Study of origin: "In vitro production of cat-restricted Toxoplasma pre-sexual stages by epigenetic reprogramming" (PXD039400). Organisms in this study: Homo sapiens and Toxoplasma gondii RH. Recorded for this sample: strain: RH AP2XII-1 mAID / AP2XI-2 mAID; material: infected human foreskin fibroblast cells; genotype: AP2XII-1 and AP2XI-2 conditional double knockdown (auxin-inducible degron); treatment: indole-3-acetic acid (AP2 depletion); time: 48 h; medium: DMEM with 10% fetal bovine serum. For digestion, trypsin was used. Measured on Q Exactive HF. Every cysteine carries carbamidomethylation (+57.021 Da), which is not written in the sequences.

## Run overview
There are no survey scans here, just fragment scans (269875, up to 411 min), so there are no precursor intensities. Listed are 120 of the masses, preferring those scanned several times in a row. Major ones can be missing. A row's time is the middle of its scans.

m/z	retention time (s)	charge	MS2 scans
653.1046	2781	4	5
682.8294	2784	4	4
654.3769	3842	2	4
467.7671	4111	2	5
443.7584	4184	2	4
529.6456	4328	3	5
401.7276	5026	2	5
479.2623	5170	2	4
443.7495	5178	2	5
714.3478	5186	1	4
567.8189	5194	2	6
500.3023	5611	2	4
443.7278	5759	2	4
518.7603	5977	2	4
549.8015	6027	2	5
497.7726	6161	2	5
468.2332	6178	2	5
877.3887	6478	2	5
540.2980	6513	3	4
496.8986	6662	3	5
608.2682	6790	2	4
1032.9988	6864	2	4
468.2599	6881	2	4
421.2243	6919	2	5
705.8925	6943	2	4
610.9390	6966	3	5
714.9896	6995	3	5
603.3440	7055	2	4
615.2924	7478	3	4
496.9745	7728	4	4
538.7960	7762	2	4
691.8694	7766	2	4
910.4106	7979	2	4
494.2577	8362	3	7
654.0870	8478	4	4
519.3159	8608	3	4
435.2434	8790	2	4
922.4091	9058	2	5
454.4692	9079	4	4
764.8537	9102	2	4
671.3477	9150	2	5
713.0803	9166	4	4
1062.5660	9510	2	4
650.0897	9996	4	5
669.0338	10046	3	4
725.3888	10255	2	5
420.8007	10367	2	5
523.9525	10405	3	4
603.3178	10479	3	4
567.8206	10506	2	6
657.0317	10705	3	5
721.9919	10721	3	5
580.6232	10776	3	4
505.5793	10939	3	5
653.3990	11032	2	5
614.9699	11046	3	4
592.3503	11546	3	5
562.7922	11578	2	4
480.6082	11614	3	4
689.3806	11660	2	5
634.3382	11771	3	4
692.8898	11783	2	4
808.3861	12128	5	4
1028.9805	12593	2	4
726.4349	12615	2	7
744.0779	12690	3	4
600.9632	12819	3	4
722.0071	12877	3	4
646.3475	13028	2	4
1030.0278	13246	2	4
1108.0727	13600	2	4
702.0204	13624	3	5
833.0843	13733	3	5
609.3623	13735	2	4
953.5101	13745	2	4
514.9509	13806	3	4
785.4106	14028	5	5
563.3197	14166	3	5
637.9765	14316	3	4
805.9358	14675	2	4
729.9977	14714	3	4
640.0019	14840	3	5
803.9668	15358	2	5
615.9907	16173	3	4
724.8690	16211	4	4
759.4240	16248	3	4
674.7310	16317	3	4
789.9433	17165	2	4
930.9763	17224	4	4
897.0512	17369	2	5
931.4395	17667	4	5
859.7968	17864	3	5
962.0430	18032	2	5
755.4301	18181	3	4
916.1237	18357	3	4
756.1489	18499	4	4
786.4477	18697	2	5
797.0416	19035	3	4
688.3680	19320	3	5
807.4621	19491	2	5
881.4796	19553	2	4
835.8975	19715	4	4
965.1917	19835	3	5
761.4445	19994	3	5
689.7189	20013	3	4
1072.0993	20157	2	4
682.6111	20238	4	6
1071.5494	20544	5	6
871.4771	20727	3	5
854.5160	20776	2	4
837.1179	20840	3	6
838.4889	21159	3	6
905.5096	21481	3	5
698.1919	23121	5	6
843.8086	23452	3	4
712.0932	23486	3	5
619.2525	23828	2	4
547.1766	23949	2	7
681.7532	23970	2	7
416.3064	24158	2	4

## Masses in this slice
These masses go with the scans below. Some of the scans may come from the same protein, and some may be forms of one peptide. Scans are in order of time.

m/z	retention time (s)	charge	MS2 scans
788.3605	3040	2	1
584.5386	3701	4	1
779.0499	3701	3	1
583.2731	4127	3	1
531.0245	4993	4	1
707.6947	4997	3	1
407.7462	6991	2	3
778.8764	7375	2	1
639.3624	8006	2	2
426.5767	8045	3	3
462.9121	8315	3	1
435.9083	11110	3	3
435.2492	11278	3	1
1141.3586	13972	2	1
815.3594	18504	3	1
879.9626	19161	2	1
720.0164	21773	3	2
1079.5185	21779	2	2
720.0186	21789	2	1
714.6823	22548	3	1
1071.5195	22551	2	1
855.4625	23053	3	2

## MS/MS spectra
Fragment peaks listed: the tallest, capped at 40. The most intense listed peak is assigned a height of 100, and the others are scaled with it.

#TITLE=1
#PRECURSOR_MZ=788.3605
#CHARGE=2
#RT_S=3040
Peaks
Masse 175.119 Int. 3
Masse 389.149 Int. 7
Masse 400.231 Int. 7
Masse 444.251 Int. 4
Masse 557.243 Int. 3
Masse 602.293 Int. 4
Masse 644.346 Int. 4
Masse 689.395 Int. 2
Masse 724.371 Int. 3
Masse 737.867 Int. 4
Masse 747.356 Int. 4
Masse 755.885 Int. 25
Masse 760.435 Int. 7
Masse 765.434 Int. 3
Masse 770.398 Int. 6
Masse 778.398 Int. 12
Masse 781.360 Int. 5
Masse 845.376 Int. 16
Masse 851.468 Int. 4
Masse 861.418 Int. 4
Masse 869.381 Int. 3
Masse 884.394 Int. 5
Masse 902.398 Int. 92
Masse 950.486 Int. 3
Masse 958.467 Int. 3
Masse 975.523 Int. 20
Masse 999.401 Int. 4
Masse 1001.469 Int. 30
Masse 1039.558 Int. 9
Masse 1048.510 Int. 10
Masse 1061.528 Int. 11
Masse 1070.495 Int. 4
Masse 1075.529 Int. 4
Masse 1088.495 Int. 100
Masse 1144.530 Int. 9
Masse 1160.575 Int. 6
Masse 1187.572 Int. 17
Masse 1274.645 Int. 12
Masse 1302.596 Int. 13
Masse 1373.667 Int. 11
Peak labels: y1 +R 175.119 | y3 +QP 400.231 | y5 +SD 602.293 | y9 902.398 | y10 +V 1001.469 | y11 +S 1088.495 | y12 +V 1187.572 | y13 +D 1302.596 | b4 389.149 | b10 845.376 | y9-H2O 884.394 | y11-H2O 1070.495 | b6-H2O 557.243
Sequence: MAADVSVGGGESDQPR - near certain, 99%

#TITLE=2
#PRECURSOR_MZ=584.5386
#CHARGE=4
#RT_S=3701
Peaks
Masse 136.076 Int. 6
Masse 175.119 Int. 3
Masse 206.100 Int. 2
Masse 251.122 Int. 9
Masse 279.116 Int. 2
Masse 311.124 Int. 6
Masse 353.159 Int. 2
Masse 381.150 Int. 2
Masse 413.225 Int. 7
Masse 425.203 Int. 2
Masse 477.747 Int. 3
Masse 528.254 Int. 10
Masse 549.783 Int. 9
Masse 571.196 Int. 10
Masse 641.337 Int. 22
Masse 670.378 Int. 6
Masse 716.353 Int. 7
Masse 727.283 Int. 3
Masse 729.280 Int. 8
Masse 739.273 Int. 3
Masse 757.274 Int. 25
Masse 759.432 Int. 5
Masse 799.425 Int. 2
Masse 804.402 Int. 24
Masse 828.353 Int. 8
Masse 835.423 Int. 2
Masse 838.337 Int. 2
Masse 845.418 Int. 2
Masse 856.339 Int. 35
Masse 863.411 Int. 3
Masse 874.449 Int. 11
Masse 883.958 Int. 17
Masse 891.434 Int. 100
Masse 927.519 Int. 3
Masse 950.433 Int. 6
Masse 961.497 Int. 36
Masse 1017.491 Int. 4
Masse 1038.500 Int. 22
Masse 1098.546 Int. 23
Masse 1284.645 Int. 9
Peak labels: y1 +R 175.119 | y7 759.432 | y8 +D 874.449 | y9 +S 961.497 | y10 +H 1098.546 | y10++ 549.783 | y12 +SV 1284.645 | y16++ 835.423 | y17++ +P 883.958 | y21+++ 716.353 | int GGEH 381.150
Sequence: STGGEHPSQAVSVHSDSELAALR - very likely, 90%
Probably co-isolated: MFSYIDTHR [z=2] - b2 279.116 | y3 413.225 | y4 528.254 | y5 641.337 | y6 804.402 | y7 891.434 | y8 1038.500

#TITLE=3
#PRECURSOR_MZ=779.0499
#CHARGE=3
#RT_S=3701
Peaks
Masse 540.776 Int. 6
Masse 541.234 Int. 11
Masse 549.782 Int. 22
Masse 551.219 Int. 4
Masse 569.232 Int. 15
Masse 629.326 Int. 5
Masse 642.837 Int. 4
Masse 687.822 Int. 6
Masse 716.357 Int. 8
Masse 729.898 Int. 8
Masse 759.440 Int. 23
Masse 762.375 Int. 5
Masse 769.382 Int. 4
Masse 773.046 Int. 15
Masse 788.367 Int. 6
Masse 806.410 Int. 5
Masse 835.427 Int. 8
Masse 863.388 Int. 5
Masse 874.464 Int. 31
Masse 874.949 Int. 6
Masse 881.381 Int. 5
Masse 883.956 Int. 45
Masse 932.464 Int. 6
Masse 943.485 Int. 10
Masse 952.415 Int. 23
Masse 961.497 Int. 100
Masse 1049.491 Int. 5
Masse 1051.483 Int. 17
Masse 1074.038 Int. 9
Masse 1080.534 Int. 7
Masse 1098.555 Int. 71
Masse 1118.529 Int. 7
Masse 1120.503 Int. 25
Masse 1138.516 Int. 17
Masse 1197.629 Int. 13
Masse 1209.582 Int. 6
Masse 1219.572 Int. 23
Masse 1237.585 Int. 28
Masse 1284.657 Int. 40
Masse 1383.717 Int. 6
The same neutral mass as scan 2, in a different charge state and at about the same time. The peaks in common include that scan's y8, y9, y10, y10++, y12, y16++, y17++ and y21+++.
Peak labels: y7 759.440 | y8 +D 874.464 | y9 +S 961.497 | y10 +H 1098.555 | y10++ 549.782 | y11 +V 1197.629 | y12 +S 1284.657 | y12++ 642.837 | y13 +V 1383.717 | y16++ +SQA 835.427 | y17++ +P 883.956 | y21++ 1074.038 | y21+++ 716.357 | b6 569.232 | b9 +PSQ 881.381 | b10 +A 952.415 | b11 +V 1051.483 | b12 +S 1138.516 | b13 +V 1237.585 | b14++ +H 687.822 | y9-H2O 943.485 | y10-H2O++ 540.776 | y17-H2O++ 874.949 | b6-H2O 551.219 | b12-H2O 1120.503 | b13-H2O 1219.572 | a6 541.234 | a13 1209.582 | prec-H2O+++ 773.046
Sequence: STGGEHPSQAVSVHSDSELAALR - near certain, 99%

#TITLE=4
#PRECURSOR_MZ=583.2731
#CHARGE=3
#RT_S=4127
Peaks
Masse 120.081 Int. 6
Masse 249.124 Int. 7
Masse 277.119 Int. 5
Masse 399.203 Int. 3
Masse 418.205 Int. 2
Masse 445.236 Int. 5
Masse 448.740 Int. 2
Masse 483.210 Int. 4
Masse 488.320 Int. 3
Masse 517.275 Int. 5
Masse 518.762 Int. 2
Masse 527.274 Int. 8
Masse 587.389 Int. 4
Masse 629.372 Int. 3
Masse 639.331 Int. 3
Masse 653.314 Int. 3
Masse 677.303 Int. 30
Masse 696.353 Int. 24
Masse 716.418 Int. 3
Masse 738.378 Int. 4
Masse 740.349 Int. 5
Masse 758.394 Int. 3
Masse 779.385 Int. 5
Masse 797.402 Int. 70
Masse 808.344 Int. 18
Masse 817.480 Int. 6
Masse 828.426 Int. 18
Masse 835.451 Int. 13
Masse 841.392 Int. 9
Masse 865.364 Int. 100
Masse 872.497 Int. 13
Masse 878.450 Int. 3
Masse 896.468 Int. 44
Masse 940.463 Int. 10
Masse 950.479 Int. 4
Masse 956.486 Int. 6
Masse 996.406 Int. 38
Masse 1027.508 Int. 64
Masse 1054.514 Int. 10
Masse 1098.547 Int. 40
Peak labels: y6 639.331 | y7 +G 696.353 | y8 +T 797.402 | y8++ 399.203 | y9 +V 896.468 | y9++ 448.740 | y10 +M 1027.508 | y11 +A 1098.547 | b2 +FE 277.119 | y8-H2O 779.385 | y9-H2O 878.450 | a2 249.124 | immonium F 120.081
Sequence: FEAGNMAMVTGGHNVGR - very likely, 90%

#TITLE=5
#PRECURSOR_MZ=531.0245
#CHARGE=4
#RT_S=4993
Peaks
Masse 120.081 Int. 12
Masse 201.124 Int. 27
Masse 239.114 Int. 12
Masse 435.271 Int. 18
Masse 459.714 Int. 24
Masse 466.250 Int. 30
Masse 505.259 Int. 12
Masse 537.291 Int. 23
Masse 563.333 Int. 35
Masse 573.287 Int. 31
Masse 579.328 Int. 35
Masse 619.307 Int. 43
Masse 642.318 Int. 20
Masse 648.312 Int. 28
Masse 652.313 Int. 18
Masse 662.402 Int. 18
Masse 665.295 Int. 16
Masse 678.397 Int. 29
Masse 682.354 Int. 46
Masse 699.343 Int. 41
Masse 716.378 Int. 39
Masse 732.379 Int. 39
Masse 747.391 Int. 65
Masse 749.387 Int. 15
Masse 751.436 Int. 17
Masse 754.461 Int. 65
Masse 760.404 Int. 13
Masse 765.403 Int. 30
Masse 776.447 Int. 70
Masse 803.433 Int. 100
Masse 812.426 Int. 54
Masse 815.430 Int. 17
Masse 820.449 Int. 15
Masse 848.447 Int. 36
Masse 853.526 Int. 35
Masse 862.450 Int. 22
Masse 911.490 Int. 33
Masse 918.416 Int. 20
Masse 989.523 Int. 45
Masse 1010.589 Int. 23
Peak labels: y3 +LFR 435.271 | y4 +Q 563.333 | y5 +V 662.402 | y6 +N 776.447 | b10 918.416 | b10++ 459.714 | b12++ +LN 573.287 | immonium F 120.081
Sequence: AHSAHTGAQGLNAENVQLFR - very likely, 90%

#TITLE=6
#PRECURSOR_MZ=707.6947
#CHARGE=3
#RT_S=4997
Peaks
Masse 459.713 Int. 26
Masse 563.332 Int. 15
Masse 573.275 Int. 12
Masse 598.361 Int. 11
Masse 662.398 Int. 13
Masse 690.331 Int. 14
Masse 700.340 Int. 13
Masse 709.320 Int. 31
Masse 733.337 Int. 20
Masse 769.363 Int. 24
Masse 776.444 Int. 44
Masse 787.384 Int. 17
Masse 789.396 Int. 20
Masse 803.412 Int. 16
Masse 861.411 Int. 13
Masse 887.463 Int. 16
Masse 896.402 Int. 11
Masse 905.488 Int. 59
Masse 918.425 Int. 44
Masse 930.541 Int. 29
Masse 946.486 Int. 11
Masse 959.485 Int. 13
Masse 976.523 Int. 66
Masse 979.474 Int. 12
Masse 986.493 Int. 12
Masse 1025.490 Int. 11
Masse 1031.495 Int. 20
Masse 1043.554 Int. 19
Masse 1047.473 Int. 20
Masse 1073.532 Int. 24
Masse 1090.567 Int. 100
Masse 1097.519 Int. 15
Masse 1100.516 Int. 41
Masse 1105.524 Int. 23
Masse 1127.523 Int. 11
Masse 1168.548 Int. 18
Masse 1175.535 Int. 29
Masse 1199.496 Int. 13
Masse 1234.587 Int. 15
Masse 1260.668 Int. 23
Same neutral mass as scan 5, in a different charge state and at about the same time. Shared peaks include scan 5's b10, b10++, b12++, y4, y5 and y6.
Peak labels: y4 563.332 | y5 +V 662.398 | y6 +N 776.444 | y7 +E 905.488 | y8 +A 976.523 | y9 +N 1090.567 | y11 +GL 1260.668 | b8 733.337 | b9 +Q 861.411 | b10 +G 918.425 | b10++ 459.713 | b11 +L 1031.495 | b12++ +N 573.275 | y7-H2O 887.463 | y8-NH3 959.485 | y9-NH3 1073.532 | b12-H2O 1127.523
Sequence: AHSAHTGAQGLNAENVQLFR - very likely, 90%

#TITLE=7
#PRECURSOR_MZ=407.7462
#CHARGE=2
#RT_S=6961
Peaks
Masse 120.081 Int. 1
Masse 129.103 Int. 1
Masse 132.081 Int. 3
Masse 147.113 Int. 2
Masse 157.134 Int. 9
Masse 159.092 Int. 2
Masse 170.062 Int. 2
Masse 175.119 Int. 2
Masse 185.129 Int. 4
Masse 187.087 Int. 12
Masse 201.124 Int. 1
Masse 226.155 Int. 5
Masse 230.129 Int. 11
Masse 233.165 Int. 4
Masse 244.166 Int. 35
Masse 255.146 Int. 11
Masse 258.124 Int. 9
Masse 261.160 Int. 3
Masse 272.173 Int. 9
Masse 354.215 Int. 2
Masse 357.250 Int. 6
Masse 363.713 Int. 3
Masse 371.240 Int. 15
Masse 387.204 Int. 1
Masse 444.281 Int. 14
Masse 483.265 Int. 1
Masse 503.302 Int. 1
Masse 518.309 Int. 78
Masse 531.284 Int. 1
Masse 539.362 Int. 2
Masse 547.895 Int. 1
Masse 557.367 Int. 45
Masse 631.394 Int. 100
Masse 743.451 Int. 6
Peak labels: y1 +K 147.113 | y2 +P 244.166 | y3 +L 357.250 | y4 +S 444.281 | y5 +I 557.367 | y6 +W 743.451 | b2 +AW 258.124 | y1-H2O 129.103 | y2-H2O 226.155 | y5-H2O 539.362 | y6-NH3++ 363.713 | a2 230.129 | int WIS 387.204 | immonium W 159.092
Sequence: AWISLPK - near certain, 99%

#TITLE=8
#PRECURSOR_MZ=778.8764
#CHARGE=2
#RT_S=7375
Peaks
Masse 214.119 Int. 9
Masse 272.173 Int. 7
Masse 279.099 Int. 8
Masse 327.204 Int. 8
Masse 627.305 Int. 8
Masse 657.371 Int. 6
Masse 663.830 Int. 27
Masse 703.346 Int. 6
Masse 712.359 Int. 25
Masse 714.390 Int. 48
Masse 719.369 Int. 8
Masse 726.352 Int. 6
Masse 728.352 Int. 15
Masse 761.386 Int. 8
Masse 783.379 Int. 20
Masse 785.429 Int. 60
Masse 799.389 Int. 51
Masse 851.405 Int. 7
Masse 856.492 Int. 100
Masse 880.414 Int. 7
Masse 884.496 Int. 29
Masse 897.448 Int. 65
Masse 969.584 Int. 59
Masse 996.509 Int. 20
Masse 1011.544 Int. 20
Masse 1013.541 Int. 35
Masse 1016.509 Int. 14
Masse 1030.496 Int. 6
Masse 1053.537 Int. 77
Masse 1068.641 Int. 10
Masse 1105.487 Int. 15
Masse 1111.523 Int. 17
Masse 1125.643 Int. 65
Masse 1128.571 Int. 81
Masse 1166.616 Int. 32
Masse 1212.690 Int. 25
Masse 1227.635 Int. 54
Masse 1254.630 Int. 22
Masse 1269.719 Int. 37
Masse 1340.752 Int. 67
Peak labels: y2 +PR 272.173 | y5 +HSM 627.305 | y6 +T 728.352 | y7 +A 799.389 | y9 +LV 1011.544 | y11 +EN 1254.630
Sequence: DWENLVATHSMPR selected as M+1 - likely, 80%; else another sequence or form - long shot, 20%

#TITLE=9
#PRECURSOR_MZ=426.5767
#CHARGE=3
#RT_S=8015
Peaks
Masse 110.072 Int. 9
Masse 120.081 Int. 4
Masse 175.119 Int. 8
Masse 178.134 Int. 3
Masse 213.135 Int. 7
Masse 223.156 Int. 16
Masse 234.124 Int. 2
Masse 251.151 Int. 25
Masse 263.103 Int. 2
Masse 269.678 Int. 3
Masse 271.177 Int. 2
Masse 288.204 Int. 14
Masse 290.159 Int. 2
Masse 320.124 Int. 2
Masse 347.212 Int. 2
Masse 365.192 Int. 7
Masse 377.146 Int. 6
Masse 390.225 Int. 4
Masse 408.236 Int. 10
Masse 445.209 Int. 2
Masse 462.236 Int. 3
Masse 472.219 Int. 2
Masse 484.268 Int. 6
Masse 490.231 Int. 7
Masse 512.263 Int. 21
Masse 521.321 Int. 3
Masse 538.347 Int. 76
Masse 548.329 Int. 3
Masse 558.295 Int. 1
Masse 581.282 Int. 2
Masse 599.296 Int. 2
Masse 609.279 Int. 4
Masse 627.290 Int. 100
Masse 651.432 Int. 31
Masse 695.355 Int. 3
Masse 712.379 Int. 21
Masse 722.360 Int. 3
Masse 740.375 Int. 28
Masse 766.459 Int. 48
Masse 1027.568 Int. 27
Peak labels: y1 +R 175.119 | y2 +L 288.204 | y3++ +H 213.135 | y4 +I 538.347 | y4++ 269.678 | y5 +I 651.432 | y6 +D 766.459 | y9 +GGF 1027.568 | b2 +HL 251.151 | b4 +GG 365.192 | b5 +F 512.263 | b6 +D 627.290 | b7 +I 740.375 | y2-NH3 271.177 | y3-NH3 408.236 | y4-NH3 521.321 | b3-H2O 290.159 | b6-H2O 609.279 | b7-H2O 722.360 | a2 223.156 | a5 484.268 | a6 599.296 | a7 712.379 | int FD 263.103 | int GFD 320.124 | int GGFD 377.146 | immonium H 110.072 | immonium F 120.081
Sequence: HLGGFDIIHLR - near certain, 99%

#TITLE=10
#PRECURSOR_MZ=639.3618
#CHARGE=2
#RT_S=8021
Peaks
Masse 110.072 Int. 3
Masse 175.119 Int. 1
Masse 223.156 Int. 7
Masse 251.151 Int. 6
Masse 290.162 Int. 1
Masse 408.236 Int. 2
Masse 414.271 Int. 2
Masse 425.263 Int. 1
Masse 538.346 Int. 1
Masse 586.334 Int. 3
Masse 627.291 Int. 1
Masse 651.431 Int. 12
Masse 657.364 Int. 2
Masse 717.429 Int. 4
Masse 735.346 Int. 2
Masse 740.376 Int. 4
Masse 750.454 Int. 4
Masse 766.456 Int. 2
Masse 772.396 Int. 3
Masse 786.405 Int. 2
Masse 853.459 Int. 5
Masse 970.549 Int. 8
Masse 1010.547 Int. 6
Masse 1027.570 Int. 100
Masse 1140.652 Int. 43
Same neutral mass as scan 9, in a different charge state and at about the same time. Shared peaks include scan 9's b2, b6, b7, y1, y4, y5, y6 and y9.
Peak labels: y1 +R 175.119 | y3 +HL 425.263 | y4 +I 538.346 | y5 +I 651.431 | y6 +D 766.456 | y8 +GF 970.549 | y9 +G 1027.570 | y10 +L 1140.652 | b2 +HL 251.151 | b6 627.291 | b7 +I 740.376 | b8 +I 853.459 | y3-NH3 408.236 | y9-NH3 1010.547 | b3-H2O 290.162 | a2 223.156 | immonium H 110.072
Sequence: HLGGFDIIHLR - near certain, 99%

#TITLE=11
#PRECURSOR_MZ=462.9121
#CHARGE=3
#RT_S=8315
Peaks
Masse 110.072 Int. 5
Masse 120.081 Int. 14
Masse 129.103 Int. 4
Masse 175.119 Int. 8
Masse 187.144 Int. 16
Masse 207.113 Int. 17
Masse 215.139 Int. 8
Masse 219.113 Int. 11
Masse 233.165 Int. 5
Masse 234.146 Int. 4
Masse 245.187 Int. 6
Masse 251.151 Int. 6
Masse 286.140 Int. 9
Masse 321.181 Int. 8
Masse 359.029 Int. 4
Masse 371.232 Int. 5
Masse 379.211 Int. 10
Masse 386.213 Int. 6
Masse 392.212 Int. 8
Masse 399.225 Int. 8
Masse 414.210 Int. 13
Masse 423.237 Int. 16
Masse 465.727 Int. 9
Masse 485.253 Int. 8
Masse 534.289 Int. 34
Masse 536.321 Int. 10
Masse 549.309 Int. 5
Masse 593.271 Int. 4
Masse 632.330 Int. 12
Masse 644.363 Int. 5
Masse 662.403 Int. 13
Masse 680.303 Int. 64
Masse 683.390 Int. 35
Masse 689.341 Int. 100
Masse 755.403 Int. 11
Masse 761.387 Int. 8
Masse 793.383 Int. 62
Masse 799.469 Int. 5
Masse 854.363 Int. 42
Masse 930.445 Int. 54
Peak labels: y1 +R 175.119 | y5 549.309 | b2 +HL 251.151 | b4 +AG 379.211 | immonium H 110.072 | immonium F 120.081
Sequence: HLAGGPFASGLGFR - toss-up, 45%; else another sequence or form - toss-up, 55%

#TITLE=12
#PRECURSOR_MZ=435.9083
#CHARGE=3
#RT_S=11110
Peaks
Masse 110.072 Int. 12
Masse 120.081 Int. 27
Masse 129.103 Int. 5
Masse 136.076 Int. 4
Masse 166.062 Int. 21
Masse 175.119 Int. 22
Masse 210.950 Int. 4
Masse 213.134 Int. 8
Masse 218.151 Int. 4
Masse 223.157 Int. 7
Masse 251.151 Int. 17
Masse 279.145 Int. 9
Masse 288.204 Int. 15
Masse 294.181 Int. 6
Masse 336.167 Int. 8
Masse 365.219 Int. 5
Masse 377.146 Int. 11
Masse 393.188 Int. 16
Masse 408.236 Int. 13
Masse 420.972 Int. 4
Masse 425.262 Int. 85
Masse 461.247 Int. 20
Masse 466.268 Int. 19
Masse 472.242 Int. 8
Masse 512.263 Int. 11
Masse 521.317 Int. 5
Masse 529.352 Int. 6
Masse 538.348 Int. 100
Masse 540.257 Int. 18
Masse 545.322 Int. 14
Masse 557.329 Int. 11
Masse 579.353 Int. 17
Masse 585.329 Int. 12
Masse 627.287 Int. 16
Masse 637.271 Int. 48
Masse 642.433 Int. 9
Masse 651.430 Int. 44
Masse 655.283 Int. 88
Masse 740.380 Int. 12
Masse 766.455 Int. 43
Relative to scan 10, this peptide measures about 27.99 Da heavier. Recurring here: that scan's y1, y3, y4, y5 and y6. Shifted by that mass: scan 10's b2 to 279.145, b6 to 655.283.
Peak labels: y1 +R 175.119 | y2 +L 288.204 | y3 +H 425.262 | y3++ 213.134 | y4 +I 538.348 | y5 +I 651.430 | y6 +D 766.455 | b1 +[Formyl]-H 166.062 | b2 +L 279.145 | b3 +G 336.167 | b4 +G 393.188 | b5 +F 540.257 | b6 +D 655.283 | y3-NH3 408.236 | y4-NH3 521.317 | b6-H2O 637.271 | a2 251.151 | a5 512.263 | a6 627.287 | int GGFD 377.146 | immonium H 110.072 | immonium F 120.081
Sequence: [Formyl]-HLGGFDIIHLR - very likely, 90%

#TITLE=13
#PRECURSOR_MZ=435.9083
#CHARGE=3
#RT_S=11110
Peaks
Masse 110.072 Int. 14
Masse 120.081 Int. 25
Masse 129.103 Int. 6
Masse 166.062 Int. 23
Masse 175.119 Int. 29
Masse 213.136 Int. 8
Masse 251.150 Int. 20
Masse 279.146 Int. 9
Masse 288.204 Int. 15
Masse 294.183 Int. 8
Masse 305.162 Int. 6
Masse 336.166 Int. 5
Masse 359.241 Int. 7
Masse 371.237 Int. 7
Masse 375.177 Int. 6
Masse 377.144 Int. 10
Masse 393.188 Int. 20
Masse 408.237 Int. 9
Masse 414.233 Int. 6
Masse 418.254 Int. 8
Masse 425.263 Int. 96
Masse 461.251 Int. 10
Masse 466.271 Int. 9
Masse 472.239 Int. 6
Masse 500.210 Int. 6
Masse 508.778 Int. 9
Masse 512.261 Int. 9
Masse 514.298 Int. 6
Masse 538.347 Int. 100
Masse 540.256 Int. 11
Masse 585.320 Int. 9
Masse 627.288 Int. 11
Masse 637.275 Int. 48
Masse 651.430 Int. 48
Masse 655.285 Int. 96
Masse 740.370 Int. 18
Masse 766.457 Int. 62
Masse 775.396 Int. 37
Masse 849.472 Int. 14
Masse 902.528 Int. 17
The same precursor as scan 12 and at about the same time. Recurring here: scan 12's b6, y1, y2, y3, y3++, y4, y5 and y6.
Peak labels: y1 +R 175.119 | y2 +L 288.204 | y3 +H 425.263 | y3++ 213.136 | y4 +I 538.347 | y5 +I 651.430 | y6 +D 766.457 | b1 +[Formyl]-H 166.062 | b2 +L 279.146 | b3 +G 336.166 | b4 +G 393.188 | b5 +F 540.256 | b6 +D 655.285 | y3-NH3 408.237 | b4-H2O 375.177 | b6-H2O 637.275 | a2 251.150 | a5 512.261 | a6 627.288 | int GGFD 377.144 | immonium H 110.072 | immonium F 120.081
Sequence: [Formyl]-HLGGFDIIHLR - very likely, 90%

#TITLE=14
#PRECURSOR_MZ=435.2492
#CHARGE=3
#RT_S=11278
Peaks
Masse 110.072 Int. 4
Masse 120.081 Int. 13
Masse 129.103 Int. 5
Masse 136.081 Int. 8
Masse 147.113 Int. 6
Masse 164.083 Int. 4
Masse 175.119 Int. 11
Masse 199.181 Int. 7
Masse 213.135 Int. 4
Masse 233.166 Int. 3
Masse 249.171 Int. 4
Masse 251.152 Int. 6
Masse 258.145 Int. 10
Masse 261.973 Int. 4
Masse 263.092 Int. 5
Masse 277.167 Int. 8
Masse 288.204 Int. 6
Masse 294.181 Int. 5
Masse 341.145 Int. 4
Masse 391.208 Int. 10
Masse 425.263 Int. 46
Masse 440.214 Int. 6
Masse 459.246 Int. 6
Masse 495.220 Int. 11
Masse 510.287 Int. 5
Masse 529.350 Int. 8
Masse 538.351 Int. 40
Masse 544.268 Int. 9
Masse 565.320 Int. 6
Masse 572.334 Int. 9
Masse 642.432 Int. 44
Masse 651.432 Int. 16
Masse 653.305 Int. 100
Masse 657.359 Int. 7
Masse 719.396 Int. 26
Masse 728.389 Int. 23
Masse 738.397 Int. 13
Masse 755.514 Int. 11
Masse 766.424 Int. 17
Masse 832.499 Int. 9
Compared with scan 10, the neutral mass is about 26.02 Da heavier. The peaks in common include scan 10's y1, y3, y4 and y5. Moved by the same mass: that scan's b2 to 277.167, b6 to 653.305.
Peak labels: y1 +R 175.119 | y2 +L 288.204 | y3 +H 425.263 | y3++ 213.135 | y4 +I 538.351 | y5 +I 651.432 | b1 +[Delta:H(2)C(2)]-H 164.083 | b2 +L 277.167 | b4 +GG 391.208 | b6 +FD 653.305 | a2 249.171 | int IH 251.152 | immonium H 110.072 | immonium F 120.081
Sequence: [Delta:H(2)C(2)]-HLGGFDIIHLR - very likely, 85%; else another sequence or form - long shot, 15%

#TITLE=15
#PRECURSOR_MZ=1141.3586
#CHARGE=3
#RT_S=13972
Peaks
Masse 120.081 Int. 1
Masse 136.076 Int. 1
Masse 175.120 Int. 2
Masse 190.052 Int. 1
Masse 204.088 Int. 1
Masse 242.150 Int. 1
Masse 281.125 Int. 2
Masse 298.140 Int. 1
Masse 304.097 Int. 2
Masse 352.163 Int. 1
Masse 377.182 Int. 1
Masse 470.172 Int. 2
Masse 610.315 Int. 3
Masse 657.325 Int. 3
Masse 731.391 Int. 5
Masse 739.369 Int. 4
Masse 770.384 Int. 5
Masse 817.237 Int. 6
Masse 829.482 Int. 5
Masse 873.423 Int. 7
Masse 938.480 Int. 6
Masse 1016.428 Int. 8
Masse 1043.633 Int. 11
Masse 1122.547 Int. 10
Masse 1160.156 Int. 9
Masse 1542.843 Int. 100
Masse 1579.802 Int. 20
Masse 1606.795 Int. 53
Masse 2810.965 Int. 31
Peak labels: no assignments
Sequence: unidentified

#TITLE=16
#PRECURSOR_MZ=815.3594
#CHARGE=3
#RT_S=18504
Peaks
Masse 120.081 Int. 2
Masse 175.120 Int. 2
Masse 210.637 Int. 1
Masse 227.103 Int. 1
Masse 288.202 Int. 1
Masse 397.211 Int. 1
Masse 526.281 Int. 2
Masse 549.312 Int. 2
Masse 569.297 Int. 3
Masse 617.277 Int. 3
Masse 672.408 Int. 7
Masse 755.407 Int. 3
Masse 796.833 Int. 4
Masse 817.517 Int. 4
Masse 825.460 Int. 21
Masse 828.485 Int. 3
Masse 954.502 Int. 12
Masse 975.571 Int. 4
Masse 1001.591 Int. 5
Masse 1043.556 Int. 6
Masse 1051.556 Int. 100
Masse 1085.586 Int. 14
Peak labels: y9 1051.556 | y9++ 526.281 | immonium F 120.081
Sequence: CNHCDRCFSRSDHLALHMK - long shot, 30%; else another sequence or form - likely, 70%

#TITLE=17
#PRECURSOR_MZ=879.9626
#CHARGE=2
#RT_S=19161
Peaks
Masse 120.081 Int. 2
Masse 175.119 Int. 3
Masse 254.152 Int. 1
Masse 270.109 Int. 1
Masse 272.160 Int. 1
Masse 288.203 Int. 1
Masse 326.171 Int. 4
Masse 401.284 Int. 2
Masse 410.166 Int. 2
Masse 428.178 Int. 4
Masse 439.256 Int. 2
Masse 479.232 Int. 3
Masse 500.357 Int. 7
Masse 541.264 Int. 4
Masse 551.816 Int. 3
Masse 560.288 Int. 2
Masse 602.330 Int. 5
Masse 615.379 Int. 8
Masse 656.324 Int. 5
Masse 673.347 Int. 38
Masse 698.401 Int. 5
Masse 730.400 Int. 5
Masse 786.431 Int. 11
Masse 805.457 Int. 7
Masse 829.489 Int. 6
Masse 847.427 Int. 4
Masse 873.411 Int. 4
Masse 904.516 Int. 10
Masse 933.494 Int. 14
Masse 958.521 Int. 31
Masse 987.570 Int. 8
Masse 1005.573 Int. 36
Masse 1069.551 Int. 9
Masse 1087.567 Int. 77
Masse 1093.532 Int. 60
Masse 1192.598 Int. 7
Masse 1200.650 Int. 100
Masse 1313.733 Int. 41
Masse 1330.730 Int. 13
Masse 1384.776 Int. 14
Peak labels: y1 +R 175.119 | y2 +L 288.203 | y3 +L 401.284 | y4 +V 500.357 | y5 +D 615.379 | y6 +D 730.400 | y7 +V 829.489 | y8 +E 958.521 | y9 +E 1087.567 | y10 +L 1200.650 | y11 +L 1313.733 | y12 +A 1384.776 | y9-H2O 1069.551 | b3-H2O 270.109 | b5-H2O 428.178 | b6-H2O 541.264 | int SAL-H2O 254.152 | int SAL 272.160
Sequence: GTESALLEEVDDVLLR - near certain, 99%

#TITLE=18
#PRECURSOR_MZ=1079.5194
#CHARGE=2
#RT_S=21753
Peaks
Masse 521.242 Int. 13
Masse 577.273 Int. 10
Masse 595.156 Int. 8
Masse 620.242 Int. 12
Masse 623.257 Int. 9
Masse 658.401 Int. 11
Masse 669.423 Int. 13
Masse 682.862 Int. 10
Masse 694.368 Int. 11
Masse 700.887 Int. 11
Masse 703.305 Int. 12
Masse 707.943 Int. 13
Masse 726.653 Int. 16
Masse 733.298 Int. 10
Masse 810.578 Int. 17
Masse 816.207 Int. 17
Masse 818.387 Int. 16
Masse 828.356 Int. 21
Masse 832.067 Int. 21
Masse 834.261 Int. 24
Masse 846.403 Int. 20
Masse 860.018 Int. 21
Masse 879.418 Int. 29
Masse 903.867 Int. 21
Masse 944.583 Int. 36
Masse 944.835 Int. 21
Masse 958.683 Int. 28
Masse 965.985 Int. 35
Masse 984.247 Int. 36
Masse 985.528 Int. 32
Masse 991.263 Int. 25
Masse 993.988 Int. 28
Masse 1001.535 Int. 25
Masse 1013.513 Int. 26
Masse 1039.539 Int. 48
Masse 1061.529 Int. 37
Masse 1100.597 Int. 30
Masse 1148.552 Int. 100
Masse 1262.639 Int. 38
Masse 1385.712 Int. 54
Peak labels: y6 694.368 | y9 +GFY 1061.529 | y10 +S 1148.552
Sequence: AM[Oxidation]SPFFEALSGFYEGTFLK - toss-up, 60%; else another sequence or form - toss-up, 40%

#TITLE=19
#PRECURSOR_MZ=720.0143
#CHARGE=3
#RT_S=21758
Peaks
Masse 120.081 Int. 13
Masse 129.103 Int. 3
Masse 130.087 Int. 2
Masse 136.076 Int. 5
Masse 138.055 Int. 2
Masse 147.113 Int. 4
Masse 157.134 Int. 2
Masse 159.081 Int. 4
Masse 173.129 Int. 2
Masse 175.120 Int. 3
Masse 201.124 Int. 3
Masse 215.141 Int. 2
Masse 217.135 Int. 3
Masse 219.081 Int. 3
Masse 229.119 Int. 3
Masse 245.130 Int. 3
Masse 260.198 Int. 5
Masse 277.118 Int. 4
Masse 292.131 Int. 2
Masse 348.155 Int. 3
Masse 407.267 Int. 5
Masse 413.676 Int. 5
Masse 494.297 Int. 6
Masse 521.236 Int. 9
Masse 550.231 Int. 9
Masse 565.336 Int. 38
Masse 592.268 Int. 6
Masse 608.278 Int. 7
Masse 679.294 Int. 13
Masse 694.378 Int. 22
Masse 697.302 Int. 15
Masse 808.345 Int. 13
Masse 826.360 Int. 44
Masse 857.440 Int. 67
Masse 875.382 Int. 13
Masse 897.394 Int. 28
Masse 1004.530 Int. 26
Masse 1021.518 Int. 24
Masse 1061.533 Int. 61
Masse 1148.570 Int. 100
Peak labels: y1 +K 147.113 | y2 +L 260.198 | y3 +F 407.267 | y5 +GT 565.336 | y6 +E 694.378 | y7 +Y 857.440 | y9 +GF 1061.533 | y10 +S 1148.570 | b2 +AM[Oxidation] 219.081 | b5 +SPF 550.231 | b6 +F 697.302 | b7 +E 826.360 | b8 +A 897.394 | y1-H2O 129.103 | y1-NH3 130.087 | b6-H2O 679.294 | b7-H2O 808.345 | int LS-CO 173.129 | int LS 201.124 | int PF-CO 217.135 | int PF 245.130 | int FE 277.118 | int SGF 292.131 | int FEA 348.155 | immonium F 120.081 | immonium Y 136.076
Sequence: AM[Oxidation]SPFFEALSGFYEGTFLK - near certain, 99%

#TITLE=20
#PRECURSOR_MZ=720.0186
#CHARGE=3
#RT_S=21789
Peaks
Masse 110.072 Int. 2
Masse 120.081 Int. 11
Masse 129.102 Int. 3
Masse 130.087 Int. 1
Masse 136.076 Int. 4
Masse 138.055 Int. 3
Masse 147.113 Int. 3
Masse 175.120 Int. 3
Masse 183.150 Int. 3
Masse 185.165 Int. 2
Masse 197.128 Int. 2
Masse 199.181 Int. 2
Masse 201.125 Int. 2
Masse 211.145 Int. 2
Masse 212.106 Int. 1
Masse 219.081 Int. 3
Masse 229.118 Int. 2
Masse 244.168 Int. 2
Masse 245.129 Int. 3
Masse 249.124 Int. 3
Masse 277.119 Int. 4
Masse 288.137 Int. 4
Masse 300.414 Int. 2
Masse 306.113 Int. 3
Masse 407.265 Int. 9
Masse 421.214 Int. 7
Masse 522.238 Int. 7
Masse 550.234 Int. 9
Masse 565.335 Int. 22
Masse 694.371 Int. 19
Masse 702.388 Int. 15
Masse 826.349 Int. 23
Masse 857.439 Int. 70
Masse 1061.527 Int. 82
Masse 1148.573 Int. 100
The same precursor as scan 19. Recurring here: that scan's b7, y1, y3, y5, y6, y7, y9 and y10.
Peak labels: y1 +K 147.113 | y3 +FL 407.265 | y5 +GT 565.335 | y6 +E 694.371 | y7 +Y 857.439 | y9 +GF 1061.527 | y10 +S 1148.573 | b2 +AM[Oxidation] 219.081 | b3 +S 306.113 | b5 +PF 550.234 | b7 +FE 826.349 | y1-H2O 129.102 | y1-NH3 130.087 | a5 522.238 | int LS 201.125 | int PF 245.129 | int TF 249.124 | int FE 277.119 | immonium F 120.081 | immonium Y 136.076
Sequence: AM[Oxidation]SPFFEALSGFYEGTFLK - very likely, 90%

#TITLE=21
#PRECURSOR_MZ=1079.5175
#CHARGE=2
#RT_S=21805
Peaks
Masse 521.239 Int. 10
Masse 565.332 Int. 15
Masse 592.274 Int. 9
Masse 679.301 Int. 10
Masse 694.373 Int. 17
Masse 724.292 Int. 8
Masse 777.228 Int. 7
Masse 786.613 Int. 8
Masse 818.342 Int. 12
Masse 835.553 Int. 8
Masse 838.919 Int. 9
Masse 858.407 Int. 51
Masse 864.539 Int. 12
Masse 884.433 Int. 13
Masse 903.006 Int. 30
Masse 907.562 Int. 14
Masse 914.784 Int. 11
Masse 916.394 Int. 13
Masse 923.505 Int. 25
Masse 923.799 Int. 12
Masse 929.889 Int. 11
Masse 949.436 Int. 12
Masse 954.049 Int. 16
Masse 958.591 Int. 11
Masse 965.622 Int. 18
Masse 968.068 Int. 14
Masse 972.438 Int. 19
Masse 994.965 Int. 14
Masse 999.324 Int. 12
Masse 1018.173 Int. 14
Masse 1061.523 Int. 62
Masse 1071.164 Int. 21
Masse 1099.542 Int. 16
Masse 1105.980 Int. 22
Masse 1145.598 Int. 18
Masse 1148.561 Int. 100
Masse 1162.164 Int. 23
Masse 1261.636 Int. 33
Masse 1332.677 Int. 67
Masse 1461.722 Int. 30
Same neutral mass as scan 19, at another charge. Shared peaks include that scan's y5, y6, y9 and y10.
Peak labels: y5 565.332 | y6 +E 694.373 | y9 +GFY 1061.523 | y10 +S 1148.561 | y11 +L 1261.636 | y12 +A 1332.677 | y13 +E 1461.722 | int PFFE 521.239 | int PFFEA 592.274
Sequence: AM[Oxidation]SPFFEALSGFYEGTFLK - very likely, 90%

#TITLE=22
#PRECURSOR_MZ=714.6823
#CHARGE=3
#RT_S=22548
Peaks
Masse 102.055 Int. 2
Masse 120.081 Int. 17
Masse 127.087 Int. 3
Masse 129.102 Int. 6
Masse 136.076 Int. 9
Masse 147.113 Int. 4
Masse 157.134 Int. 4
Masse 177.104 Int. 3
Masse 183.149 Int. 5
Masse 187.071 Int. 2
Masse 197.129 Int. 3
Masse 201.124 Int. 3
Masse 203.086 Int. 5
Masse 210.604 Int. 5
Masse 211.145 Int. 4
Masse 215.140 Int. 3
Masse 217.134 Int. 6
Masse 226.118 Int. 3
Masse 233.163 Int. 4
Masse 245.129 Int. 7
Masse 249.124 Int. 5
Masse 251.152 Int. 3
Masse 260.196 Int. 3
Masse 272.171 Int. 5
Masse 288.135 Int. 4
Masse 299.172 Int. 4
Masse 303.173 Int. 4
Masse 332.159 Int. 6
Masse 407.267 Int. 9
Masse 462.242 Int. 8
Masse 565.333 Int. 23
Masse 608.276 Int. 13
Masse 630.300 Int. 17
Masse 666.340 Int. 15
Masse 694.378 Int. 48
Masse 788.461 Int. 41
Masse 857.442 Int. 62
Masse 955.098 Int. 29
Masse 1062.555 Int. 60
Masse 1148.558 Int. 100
Relative to scan 21, this peptide measures about 16.00 Da lighter. Recurring here: scan 21's y5, y6 and y10.
Peak labels: y1 +K 147.113 | y2 +L 260.196 | y3 +F 407.267 | y5 +GT 565.333 | y6 +E 694.378 | y7 +Y 857.442 | y10 +SGF 1148.558 | b2 +AM 203.086 | y1-H2O 129.102 | int EG 187.071 | int LS 201.124 | int PF-CO 217.134 | int PF 245.129 | int TF 249.124 | int SPF 332.159 | immonium E 102.055 | immonium F 120.081 | immonium Y 136.076
Sequence: AMSPFFEALSGFYEGTFLK - very likely, 90%

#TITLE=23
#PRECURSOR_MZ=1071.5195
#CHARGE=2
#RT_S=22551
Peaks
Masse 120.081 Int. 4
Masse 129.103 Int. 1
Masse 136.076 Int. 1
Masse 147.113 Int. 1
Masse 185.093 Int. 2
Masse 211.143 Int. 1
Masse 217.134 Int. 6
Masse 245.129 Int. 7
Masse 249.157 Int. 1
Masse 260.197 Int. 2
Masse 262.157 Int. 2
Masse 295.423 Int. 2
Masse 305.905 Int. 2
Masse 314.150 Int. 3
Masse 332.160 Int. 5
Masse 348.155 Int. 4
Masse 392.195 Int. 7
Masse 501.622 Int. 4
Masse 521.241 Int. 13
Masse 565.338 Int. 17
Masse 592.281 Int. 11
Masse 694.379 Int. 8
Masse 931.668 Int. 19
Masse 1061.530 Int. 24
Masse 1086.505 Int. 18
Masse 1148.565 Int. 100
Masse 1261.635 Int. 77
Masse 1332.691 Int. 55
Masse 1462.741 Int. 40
The same neutral mass as scan 22, at another charge and at about the same time. The peaks in common include scan 22's y1, y2, y5, y6 and y10.
Peak labels: y1 +K 147.113 | y2 +L 260.197 | y5 +GTF 565.338 | y6 +E 694.379 | y9 +GFY 1061.530 | y10 +S 1148.565 | y11 +L 1261.635 | y12 +A 1332.691 | y1-H2O 129.103 | int SP 185.093 | int PF-CO 217.134 | int PF 245.129 | int SPF-H2O 314.150 | int SPF 332.160 | int FEA 348.155 | int PFF 392.195 | int PFFE 521.241 | int PFFEA 592.281 | immonium F 120.081 | immonium Y 136.076
Sequence: AMSPFFEALSGFYEGTFLK - very likely, 90%

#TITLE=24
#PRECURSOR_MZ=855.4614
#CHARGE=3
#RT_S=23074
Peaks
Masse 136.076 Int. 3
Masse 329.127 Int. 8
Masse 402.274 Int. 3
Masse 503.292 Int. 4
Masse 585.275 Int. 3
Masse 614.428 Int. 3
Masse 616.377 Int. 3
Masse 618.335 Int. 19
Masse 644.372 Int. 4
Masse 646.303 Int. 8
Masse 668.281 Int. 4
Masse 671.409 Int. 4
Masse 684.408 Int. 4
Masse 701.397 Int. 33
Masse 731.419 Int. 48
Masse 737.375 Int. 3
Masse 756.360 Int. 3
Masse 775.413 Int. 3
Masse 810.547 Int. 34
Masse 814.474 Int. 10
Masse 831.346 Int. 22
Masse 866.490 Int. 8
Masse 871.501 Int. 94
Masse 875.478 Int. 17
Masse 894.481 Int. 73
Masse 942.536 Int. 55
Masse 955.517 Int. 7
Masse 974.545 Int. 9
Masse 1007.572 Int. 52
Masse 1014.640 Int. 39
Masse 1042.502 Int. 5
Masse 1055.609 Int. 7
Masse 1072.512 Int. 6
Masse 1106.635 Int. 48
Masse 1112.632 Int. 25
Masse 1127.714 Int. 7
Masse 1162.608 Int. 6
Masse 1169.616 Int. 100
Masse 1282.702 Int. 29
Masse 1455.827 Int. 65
Peak labels: y5 644.372 | y6 +G 701.397 | y7 +L 814.474 | y8 +G 871.501 | y9 +A 942.536 | y10 +L 1055.609 | y11 +G 1112.632 | b5 668.281 | b6 +Y 831.346 | b10++ 585.275 | immonium Y 136.076
Sequence: EQHLCYPIGAILGGLAGLGNEILR - very likely, 90%
Probably co-isolated: HAQPALLYLVPACIGFPVLVALAK [z=3] - b6 618.335 | b7 731.419 | y8 810.547 | b8 894.481 | b9 1007.572 | y10 1014.640 | b10 1106.635 | y11 1127.714

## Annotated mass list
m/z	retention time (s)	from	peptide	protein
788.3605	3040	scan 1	MAADVSVGGGESDQPR	Putative membrane protein (A0A7J6K8N9)
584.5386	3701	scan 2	STGGEHPSQAVSVHSDSELAALR	Thioredoxin domain-containing protein (B9Q1X5)
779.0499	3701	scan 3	STGGEHPSQAVSVHSDSELAALR	Thioredoxin domain-containing protein (B9Q1X5)
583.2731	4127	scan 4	FEAGNMAMVTGGHNVGR	40S ribosomal protein S4 (A0ABF7PGW4)
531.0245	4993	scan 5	AHSAHTGAQGLNAENVQLFR	Thioredoxin domain-containing protein (B9Q1X5)
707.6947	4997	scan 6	AHSAHTGAQGLNAENVQLFR	Thioredoxin domain-containing protein (B9Q1X5)
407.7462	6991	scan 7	AWISLPK	40S ribosomal protein S4 (A0ABF7PGW4)
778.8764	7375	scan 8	DWENLVATHSMPR selected as M+1 (uncertain)	Thioredoxin domain-containing protein (B9Q1X5), if the peptide is right
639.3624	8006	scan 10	HLGGFDIIHLR	40S ribosomal protein S4 (A0ABF7PGW4)
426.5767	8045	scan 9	HLGGFDIIHLR	40S ribosomal protein S4 (A0ABF7PGW4)
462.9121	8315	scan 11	HLAGGPFASGLGFR (only a guess)	Uncharacterized protein (V5B071), if the peptide is right
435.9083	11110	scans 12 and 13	[Formyl]-HLGGFDIIHLR	40S ribosomal protein S4 (A0ABF7PGW4)
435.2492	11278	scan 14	[Delta:H(2)C(2)]-HLGGFDIIHLR	40S ribosomal protein S4 (A0ABF7PGW4)
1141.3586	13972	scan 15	unknown	-
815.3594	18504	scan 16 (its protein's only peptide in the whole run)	CNHCDRCFSRSDHLALHMK (only a guess)	KLF7, if the peptide is right (rests on one peptide)
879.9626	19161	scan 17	GTESALLEEVDDVLLR	Uncharacterized protein (V5B071)
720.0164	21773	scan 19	AM[Oxidation]SPFFEALSGFYEGTFLK	Thioredoxin domain-containing protein (B9Q1X5)
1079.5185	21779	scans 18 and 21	AM[Oxidation]SPFFEALSGFYEGTFLK	Thioredoxin domain-containing protein (B9Q1X5)
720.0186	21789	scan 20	AM[Oxidation]SPFFEALSGFYEGTFLK	Thioredoxin domain-containing protein (B9Q1X5)
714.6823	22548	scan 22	AMSPFFEALSGFYEGTFLK	Thioredoxin domain-containing protein (B9Q1X5)
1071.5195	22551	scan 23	AMSPFFEALSGFYEGTFLK	Thioredoxin domain-containing protein (B9Q1X5)
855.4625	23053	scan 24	EQHLCYPIGAILGGLAGLGNEILR	Putative membrane protein (A0A7J6K8N9)

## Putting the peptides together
- Scans 1 and 24: 2 peptides of Putative membrane protein (TGRH88_030000, A0A7J6K8N9, Toxoplasma gondii). These scans cover residues 118-133 and 250-273 of its 291 residues.
- Scans 2, 3, 5, 6, 19, 20, 21, 22 and 23: 3 peptides of Thioredoxin domain-containing protein (BN1205_086390, B9Q1X5, Toxoplasma gondii). These scans cover residues 41-60, 68-90 and 116-134 of its 207 residues. Scans 8 and 18 may belong here too.
- Scans 4, 7, 9, 10, 12, 13 and 14: 3 peptides of 40S ribosomal protein S4 (TgIb.0120c, A0ABF7PGW4, Toxoplasma gondii). These scans cover residues 175-191, 201-211 and 234-240 of its 263 residues.